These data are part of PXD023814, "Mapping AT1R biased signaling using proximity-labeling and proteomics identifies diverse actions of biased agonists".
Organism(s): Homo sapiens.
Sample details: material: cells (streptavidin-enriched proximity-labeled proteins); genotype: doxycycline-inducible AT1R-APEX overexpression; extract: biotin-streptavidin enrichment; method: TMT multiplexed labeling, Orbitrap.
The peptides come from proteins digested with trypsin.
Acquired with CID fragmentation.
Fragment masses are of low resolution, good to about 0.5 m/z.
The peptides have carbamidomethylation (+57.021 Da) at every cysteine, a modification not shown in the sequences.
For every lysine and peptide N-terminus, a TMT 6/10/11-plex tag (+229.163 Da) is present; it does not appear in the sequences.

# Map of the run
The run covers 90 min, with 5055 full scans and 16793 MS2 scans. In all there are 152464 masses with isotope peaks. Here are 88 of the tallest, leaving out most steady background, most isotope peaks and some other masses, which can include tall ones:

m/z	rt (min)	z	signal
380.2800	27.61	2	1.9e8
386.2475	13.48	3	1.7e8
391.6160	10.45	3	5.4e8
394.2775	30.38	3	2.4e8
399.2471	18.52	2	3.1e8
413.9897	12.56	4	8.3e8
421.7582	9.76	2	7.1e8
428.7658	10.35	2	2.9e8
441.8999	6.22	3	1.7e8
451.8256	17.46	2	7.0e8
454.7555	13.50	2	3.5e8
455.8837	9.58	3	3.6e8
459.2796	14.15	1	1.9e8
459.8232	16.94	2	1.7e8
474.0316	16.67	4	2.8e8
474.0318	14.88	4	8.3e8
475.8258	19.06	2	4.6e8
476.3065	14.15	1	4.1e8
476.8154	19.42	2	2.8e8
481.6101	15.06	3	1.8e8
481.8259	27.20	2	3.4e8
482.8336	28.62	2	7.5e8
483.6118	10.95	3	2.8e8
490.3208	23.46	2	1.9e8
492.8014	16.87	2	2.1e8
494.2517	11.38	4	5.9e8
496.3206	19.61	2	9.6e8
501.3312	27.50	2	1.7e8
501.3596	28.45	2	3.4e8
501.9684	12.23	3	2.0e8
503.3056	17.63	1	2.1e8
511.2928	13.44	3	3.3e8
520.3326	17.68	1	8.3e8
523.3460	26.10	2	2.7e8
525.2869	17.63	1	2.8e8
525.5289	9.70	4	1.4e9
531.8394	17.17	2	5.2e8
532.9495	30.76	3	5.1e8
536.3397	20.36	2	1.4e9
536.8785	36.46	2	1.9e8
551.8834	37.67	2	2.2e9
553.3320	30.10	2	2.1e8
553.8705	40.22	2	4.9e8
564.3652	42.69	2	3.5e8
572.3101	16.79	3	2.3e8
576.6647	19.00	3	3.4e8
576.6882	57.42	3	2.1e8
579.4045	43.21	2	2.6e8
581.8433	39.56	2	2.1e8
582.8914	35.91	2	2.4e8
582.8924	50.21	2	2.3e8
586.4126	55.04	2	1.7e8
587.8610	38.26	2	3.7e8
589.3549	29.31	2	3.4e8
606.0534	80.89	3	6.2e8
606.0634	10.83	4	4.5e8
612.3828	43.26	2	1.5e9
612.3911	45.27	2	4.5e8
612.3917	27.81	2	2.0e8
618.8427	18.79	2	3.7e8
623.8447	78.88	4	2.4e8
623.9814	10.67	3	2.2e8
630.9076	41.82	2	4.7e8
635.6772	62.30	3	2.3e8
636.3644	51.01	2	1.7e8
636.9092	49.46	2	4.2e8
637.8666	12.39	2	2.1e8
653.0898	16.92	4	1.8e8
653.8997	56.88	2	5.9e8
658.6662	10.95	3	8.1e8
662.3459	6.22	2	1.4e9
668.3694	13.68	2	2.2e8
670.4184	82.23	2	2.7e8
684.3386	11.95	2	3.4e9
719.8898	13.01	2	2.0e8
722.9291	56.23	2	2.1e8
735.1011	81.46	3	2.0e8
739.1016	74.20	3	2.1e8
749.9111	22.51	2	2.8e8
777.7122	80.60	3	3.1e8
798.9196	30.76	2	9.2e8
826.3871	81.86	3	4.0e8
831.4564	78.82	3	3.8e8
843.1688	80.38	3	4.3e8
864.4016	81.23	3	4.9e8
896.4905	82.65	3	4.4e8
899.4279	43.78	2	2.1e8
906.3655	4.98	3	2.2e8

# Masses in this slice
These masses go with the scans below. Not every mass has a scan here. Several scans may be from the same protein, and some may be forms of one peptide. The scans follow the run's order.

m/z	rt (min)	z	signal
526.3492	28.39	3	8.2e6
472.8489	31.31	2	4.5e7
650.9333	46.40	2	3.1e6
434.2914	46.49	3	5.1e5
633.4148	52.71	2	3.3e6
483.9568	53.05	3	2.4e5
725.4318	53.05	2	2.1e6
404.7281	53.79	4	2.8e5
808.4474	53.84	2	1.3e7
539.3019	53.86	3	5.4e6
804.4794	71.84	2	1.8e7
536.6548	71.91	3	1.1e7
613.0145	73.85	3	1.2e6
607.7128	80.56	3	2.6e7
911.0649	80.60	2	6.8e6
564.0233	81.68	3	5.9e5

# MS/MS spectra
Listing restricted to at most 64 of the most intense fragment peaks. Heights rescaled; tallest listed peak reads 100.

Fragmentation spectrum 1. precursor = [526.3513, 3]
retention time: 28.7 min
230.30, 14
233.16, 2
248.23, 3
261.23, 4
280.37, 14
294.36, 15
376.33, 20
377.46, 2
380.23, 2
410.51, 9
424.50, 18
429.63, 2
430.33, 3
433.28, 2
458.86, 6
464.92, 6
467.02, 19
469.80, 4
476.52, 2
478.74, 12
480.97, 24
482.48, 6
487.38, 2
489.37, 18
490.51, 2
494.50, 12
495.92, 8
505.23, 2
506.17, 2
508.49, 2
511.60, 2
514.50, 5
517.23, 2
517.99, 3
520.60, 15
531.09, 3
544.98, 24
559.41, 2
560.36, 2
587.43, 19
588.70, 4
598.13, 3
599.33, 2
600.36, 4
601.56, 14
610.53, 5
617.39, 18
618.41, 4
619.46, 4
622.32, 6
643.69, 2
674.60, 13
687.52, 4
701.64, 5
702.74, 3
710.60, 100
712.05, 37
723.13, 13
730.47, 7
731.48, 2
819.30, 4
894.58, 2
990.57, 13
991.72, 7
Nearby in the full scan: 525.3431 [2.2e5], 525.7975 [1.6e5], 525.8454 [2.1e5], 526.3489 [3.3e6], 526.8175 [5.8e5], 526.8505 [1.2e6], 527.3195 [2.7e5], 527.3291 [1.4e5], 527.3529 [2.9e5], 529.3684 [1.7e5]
Best candidate: KPYIQLK - confident
Protein: Ubiquitin carboxyl-terminal hydrolase 15 (USP15, Q9Y4E8)
Explained peaks: 544.98 = b5++ | 480.97 = b4++ | 376.33 = y1 | 587.43 = b1 | 617.39 = y3 | 424.50 = b3++ | 489.37 = y2 | 294.36 = b1++ | 520.60 = prec-H2O+++ | 601.56 = b6++ | 990.57 = y6 | 495.92 = y6++ | 991.72 = y6 13C | 730.47 = y4 | 618.41 = y3 13C | 600.36 = y3-NH3 | 377.46 = y1 13C | 490.51 = y2 13C | 559.41 = a1 | 731.48 = y4 13C

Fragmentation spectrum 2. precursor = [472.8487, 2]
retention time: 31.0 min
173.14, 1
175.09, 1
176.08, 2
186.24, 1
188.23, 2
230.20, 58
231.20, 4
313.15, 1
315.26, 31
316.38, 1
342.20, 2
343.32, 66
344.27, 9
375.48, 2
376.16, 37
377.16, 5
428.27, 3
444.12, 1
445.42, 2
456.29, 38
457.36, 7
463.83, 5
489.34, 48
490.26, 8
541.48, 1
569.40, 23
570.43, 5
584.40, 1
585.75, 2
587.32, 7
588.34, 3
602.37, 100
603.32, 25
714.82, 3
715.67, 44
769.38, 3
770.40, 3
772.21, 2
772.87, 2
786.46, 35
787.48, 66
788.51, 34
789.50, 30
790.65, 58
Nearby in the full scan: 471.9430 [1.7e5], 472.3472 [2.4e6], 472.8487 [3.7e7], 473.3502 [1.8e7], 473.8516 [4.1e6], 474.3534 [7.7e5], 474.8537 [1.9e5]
Best candidate: not identified

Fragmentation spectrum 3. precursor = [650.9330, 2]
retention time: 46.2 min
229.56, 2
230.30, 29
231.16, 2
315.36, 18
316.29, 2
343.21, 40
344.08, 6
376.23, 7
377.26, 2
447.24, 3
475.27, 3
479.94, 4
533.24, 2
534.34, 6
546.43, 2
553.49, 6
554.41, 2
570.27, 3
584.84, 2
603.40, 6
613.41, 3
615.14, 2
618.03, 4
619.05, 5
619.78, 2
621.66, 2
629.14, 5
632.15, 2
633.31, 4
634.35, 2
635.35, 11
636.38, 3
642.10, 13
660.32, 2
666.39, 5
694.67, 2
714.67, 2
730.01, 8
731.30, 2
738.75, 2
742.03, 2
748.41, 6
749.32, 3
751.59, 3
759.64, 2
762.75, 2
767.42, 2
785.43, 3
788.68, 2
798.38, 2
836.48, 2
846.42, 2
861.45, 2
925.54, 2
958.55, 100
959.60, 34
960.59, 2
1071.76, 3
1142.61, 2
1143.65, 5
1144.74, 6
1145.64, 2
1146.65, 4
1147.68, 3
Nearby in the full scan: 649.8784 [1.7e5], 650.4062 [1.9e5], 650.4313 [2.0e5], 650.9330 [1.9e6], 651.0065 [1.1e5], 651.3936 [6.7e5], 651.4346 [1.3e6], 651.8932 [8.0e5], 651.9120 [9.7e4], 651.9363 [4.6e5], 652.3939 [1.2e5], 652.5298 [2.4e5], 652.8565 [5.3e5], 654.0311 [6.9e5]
Best candidate: IPIITSAK - confident
Protein: Microfibril-associated glycoprotein 3 (MFAP3, P55082) (or a close relative)
Explained peaks: 958.55 = y7 | 343.21 = b1 | 959.60 = y7 13C | 315.36 = a1 | 642.10 = prec-H2O++ | 635.35 = y4 | 376.23 = y1 | 553.49 = b3 | 748.41 = y5 | 534.34 = y3 | 666.39 = b4 | 479.94 = y7++ | 636.38 = y4 13C | 447.24 = y2 | 749.32 = y5 13C | 767.42 = b5 | 377.26 = y1 13C | 836.48 = b6-H2O | 554.41 = b3 13C | 925.54 = b7

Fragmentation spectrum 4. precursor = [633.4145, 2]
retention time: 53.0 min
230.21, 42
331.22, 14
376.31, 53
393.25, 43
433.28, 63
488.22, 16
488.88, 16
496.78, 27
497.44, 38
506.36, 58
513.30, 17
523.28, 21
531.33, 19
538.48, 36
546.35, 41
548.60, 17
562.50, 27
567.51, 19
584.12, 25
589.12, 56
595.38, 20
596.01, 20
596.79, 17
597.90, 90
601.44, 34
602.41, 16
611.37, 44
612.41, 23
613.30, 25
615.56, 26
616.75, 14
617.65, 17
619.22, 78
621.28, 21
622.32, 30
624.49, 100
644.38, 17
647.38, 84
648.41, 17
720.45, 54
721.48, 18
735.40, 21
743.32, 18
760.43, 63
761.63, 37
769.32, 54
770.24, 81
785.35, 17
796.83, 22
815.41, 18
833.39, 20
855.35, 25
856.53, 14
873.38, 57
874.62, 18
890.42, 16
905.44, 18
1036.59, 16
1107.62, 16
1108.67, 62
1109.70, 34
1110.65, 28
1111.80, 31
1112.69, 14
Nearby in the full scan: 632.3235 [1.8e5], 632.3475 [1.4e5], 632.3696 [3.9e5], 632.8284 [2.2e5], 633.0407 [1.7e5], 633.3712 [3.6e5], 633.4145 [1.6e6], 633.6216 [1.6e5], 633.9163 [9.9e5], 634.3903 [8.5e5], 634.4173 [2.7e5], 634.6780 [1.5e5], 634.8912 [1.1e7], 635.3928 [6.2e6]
Best candidate: YLLTLGK - leaning; or YLITLGK - doubtful
Mass alone cannot separate the I and L versions.
Protein: Cytoplasmic FMR1-interacting protein 2 (CYFIP2, Q96F07) (or a close relative)
Explained peaks (top candidate): 624.49 = prec-H2O++ | 647.38 = y4 | 760.43 = y5 | 433.28 = y2 | 506.36 = b2 | 873.38 = y6 | 720.45 = b4 | 376.31 = y1 | 393.25 = b1 | 546.35 = y3 | 761.63 = y5 13C | 601.44 = b3-H2O | 833.39 = b5 | 721.48 = b4 13C | 815.41 = b5-H2O | 648.41 = y4 13C | 602.41 = b3-H2O 13C | 488.22 = b2-H2O | 890.42 = b6

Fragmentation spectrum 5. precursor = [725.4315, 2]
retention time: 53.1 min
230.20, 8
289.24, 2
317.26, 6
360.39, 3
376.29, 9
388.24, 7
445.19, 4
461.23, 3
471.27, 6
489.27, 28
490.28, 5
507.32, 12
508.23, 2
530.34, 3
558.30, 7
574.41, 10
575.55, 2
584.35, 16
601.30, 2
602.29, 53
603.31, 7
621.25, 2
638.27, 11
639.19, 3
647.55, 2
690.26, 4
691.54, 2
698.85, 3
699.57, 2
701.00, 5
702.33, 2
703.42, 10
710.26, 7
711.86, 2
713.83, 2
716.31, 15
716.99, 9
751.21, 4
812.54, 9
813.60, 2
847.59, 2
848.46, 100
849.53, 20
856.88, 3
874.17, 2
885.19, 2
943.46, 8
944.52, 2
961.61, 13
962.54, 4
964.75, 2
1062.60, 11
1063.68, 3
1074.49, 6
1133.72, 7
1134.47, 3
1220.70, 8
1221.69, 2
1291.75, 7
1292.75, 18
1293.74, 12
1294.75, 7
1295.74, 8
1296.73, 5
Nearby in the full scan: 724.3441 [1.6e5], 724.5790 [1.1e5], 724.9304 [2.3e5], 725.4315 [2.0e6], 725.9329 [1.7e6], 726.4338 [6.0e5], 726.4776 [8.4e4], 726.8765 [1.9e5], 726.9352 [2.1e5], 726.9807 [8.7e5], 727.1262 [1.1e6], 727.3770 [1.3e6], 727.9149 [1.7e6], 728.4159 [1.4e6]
Best candidate: SATLPLMMK - confident
Protein: Neutral amino acid transporter B(0) (SLC1A5, Q15758)
Explained peaks: 848.46 = y5 | 602.29 = b4 | 489.27 = b3 | 849.53 = y5 13C | 584.35 = b4-H2O | 716.31 = prec-H2O++ | 961.61 = y6 | 507.32 = y2 | 1062.60 = y7 | 638.27 = y3 | 574.41 = a4 | 376.29 = y1 | 812.54 = b6 | 943.46 = b7 | 388.24 = b2 | 603.31 = b4 13C | 1133.72 = y8 | 317.26 = b1 | 1074.49 = b8 | 471.27 = b3-H2O | 962.54 = y6 13C | 639.19 = y3 13C | 1063.68 = y7 13C | 461.23 = a3 | 289.24 = a1 | 813.60 = b6 13C | 621.25 = y3-NH3 | 508.23 = y2 13C

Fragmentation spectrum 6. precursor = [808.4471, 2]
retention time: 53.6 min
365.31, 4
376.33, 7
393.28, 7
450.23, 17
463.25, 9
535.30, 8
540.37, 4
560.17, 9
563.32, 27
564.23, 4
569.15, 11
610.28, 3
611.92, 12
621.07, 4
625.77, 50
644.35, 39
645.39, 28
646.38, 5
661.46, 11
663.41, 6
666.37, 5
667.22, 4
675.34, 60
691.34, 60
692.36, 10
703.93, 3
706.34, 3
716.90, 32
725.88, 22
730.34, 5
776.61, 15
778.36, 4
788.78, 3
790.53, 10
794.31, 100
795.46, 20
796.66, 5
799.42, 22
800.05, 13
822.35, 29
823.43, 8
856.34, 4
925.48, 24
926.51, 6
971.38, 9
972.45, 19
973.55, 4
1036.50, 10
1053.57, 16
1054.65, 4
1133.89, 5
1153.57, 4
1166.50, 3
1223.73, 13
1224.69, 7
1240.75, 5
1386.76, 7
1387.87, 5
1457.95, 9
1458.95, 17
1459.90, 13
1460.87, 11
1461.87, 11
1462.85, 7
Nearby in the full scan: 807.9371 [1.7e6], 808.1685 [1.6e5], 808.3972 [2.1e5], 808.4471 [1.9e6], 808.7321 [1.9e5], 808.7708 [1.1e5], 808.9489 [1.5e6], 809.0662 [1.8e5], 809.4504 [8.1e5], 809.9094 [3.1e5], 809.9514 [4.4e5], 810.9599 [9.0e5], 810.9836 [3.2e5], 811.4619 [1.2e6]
Best candidate: YGIQMPSFSK - confident
Protein: Ras GTPase-activating-like protein IQGAP2 (IQGAP2, Q13576)
Explained peaks: 794.31 = y5 | 691.34 = b4 | 822.35 = b5 | 563.32 = b3 | 925.48 = y6 | 799.42 = prec-H2O++ | 795.46 = y5 13C | 450.23 = b2 | 1053.57 = y7 | 1223.73 = y9 | 692.36 = b4 13C | 1036.50 = y7-NH3 | 463.25 = y2 | 535.30 = a3 | 823.43 = b5 13C | 1224.69 = y9 13C | 393.28 = b1 | 376.33 = y1 | 926.51 = y6 13C | 663.41 = a4 | 1240.75 = b9 | 1153.57 = b8 | 564.23 = b3 13C | 365.31 = a1 | 1054.65 = y7 13C | 610.28 = y3 | 1166.50 = y8

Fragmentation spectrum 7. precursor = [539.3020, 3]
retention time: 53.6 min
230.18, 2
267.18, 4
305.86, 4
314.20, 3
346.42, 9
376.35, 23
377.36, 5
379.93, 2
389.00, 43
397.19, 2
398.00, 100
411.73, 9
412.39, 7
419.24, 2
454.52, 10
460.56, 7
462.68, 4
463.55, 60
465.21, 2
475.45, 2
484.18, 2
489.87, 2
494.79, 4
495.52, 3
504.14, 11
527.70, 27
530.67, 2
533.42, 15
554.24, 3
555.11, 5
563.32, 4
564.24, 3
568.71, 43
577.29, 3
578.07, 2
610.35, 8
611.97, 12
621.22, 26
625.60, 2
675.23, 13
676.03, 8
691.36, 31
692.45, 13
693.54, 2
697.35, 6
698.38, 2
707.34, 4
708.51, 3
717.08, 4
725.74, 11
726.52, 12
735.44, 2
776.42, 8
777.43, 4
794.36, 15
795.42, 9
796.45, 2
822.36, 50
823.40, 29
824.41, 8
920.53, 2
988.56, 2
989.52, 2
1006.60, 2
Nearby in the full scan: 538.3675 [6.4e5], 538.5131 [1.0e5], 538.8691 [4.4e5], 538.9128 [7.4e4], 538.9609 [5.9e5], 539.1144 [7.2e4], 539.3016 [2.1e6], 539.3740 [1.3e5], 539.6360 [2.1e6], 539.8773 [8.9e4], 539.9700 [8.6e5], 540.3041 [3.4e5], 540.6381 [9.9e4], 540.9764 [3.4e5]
Same neutral mass as scan 6, in a different charge state and at about the same time. Recurring here: scan 6's b3, b4, b5, y1, y3 and y5.
Best candidate: YGIQMPSFSK - confident
Protein: Ras GTPase-activating-like protein IQGAP2 (IQGAP2, Q13576)
Explained peaks: 398.00 = y5++ | 463.55 = y6++ | 822.36 = b5 | 691.36 = b4 | 823.40 = b5 13C | 527.70 = y7++ | 621.22 = b9++ | 376.35 = y1 | 533.42 = prec-H2O+++ | 794.36 = y5 | 692.45 = b4 13C | 504.14 = b7++ | 346.42 = b4++ | 795.42 = y5 13C | 411.73 = b5++ | 776.42 = y5-H2O | 610.35 = y3 | 697.35 = y4 | 377.36 = y1 13C | 305.86 = y3++ | 494.79 = b7-H2O++ | 563.32 = b3 | 577.29 = b8++ | 698.38 = y4 13C

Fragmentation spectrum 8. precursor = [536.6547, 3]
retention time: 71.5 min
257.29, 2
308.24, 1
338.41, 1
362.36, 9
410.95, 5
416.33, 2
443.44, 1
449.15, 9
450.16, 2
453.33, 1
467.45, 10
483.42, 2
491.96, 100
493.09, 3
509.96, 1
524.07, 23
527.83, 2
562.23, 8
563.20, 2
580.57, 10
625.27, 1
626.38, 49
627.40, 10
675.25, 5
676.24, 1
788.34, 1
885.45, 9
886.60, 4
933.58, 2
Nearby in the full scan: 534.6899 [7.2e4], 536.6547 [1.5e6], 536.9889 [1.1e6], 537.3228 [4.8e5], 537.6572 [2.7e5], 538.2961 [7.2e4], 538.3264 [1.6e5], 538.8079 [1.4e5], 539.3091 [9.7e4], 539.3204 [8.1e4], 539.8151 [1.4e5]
Best candidate: SVPLPPLILNCR - confident
Protein: Microfibril-associated glycoprotein 3 (MFAP3, P55082)
Explained peaks: 491.96 = y8++ | 626.38 = b4 | 524.07 = b8++ | 580.57 = b9++ | 467.45 = b7++ | 627.40 = b4 13C | 362.36 = b5++ | 449.15 = y3 | 885.45 = y7 | 562.23 = y4 | 410.95 = b6++ | 675.25 = y5 | 886.60 = y7 13C | 563.20 = y4 13C | 450.16 = y3 13C | 933.58 = b7 | 676.24 = y5 13C

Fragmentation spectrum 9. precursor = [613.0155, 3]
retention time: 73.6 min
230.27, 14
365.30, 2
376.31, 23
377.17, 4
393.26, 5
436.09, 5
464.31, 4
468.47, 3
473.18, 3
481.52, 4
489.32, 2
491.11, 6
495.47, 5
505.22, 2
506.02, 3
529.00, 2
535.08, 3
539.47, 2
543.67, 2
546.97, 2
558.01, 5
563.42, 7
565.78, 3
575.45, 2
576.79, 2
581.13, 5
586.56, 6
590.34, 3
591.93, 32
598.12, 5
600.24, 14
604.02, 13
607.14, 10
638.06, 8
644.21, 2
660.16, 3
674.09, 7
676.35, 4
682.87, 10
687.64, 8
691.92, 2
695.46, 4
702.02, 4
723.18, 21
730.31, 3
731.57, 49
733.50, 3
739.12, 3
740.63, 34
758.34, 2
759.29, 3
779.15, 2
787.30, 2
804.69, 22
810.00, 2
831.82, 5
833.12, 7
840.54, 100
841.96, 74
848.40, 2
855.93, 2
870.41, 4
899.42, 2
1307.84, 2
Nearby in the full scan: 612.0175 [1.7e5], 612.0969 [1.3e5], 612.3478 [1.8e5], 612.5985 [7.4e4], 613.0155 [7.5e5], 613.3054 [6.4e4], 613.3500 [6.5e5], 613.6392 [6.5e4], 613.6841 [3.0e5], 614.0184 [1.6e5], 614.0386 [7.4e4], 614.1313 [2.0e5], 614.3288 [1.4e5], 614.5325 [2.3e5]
Best candidate: YAVLYQPLFDK + a sodium ion in place of a proton (+21.982 Da) (site open) - fairly confident
Protein: Nucleosome assembly protein 1-like 1 (NAP1L1, P55209)
Explained peaks: 731.57 = b10++ | 376.31 = y1 | 723.18 = y10++ | 607.14 = prec-H2O+++ | 687.64 = y9++ | 638.06 = y8++ | 563.42 = b3 | 393.26 = b1 | 377.17 = y1 13C | 676.35 = b4 | 870.41 = y5 | 464.31 = b2

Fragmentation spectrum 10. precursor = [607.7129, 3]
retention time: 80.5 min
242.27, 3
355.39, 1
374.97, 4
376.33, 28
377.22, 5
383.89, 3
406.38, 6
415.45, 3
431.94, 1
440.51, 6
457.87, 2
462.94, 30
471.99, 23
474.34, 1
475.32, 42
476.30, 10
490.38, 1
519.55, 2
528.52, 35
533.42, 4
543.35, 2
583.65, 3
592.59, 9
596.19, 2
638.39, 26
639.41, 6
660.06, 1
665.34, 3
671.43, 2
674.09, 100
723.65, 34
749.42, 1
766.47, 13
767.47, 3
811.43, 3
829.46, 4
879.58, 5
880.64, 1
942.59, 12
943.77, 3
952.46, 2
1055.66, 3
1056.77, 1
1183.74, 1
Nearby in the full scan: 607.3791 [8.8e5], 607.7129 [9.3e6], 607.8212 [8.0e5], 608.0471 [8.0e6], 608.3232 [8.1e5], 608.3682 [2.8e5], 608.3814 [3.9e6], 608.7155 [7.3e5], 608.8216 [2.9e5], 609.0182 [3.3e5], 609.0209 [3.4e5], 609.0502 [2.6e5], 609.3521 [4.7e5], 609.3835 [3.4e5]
Best candidate: SLLQGTILQYVK - confident
Protein: Cytoplasmic FMR1-interacting protein 2 (CYFIP2, Q96F07) (or a close relative)
Explained peaks: 674.09 = b10++ | 475.32 = y2 | 528.52 = b8++ | 723.65 = b11++ | 462.94 = b7-H2O++ | 376.33 = y1 | 638.39 = y3 | 471.99 = b7++ | 766.47 = y4 | 942.59 = b7 | 476.30 = y2 13C | 592.59 = b9++ | 406.38 = b6-H2O++ | 440.51 = y5++ | 639.41 = y3 13C | 377.22 = y1 13C | 879.58 = y5 | 829.46 = b6 | 943.77 = b7 13C | 811.43 = b6-H2O | 415.45 = b6++ | 383.89 = y4++ | 1055.66 = b8 | 767.47 = y4 13C | 671.43 = b4 | 543.35 = b3 | 1056.77 = b8 13C | 880.64 = y5 13C | 1183.74 = b9

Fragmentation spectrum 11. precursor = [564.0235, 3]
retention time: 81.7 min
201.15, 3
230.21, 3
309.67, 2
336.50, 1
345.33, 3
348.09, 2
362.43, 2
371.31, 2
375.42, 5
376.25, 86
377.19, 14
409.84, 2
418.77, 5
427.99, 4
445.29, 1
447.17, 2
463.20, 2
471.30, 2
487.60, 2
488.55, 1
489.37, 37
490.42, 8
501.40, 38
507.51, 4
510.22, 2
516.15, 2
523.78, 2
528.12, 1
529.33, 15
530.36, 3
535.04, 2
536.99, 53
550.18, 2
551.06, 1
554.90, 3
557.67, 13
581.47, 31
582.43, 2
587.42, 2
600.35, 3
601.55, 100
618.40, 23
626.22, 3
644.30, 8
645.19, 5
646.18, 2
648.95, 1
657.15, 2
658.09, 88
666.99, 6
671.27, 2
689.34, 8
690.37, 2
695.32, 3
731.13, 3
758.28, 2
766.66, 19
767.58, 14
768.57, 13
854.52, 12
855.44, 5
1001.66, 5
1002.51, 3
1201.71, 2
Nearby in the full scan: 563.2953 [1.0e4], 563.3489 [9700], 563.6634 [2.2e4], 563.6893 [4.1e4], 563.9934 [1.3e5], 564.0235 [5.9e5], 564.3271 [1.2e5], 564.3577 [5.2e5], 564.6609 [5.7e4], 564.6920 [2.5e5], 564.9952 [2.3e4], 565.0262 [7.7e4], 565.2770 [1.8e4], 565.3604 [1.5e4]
Best candidate: TIISPLFAELK - confident
Protein: Serine/threonine-protein kinase 24 (STK24, Q9Y6E0)
Explained peaks: 601.55 = b9++ | 658.09 = b10++ | 376.25 = y1 | 536.99 = b8++ | 501.40 = b7++ | 489.37 = y2 | 618.40 = y3 | 529.33 = a3 | 377.19 = y1 13C | 854.52 = b6 | 689.34 = y4 | 490.42 = y2 13C | 644.30 = b4 | 1001.66 = b7 | 855.44 = b6 13C | 427.99 = b6++ | 345.33 = y4++ | 600.35 = y3-H2O | 1002.51 = b7 13C | 523.78 = y7++ | 409.84 = y5-H2O++ | 690.37 = y4 13C | 1201.71 = b9

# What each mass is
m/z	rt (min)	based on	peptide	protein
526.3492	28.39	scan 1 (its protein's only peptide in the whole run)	KPYIQLK	USP15 (rests on one peptide)
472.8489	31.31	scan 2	no label	-
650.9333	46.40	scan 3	IPIITSAK	MFAP3 (or a close relative)
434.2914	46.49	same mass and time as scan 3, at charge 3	IPIITSAK	MFAP3 (or a close relative)
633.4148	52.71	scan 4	YLLTLGK (I or L uncertain)	CYFIP2 (or a close relative)
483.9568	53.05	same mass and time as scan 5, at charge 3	SATLPLMMK	SLC1A5
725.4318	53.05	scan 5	SATLPLMMK	SLC1A5
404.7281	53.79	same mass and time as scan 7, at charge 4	YGIQMPSFSK	IQGAP2
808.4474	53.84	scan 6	YGIQMPSFSK	IQGAP2
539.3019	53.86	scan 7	YGIQMPSFSK	IQGAP2
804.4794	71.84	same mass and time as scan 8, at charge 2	SVPLPPLILNCR	MFAP3
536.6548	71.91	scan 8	SVPLPPLILNCR	MFAP3
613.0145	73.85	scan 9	YAVLYQPLFDK plus a sodium ion in place of a proton (+21.982 Da), site not determined	NAP1L1
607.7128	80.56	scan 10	SLLQGTILQYVK	CYFIP2 (or a close relative)
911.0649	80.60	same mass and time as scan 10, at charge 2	SLLQGTILQYVK	CYFIP2 (or a close relative)
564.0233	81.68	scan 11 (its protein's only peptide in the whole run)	TIISPLFAELK	STK24 (rests on one peptide)

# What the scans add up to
- Scans 3 and 8: 2 peptides of Microfibril-associated glycoprotein 3 (MFAP3, P55082). These scans cover residues 206-213 and 238-249 of its 362 residues. 1 of the peptides could also come from a close relative.
- Scans 4 and 10: 2 peptides of Cytoplasmic FMR1-interacting protein 2 (CYFIP2, Q96F07). These scans cover residues 157-163 and 963-974 of its 1278 residues. Each could also come from a close relative.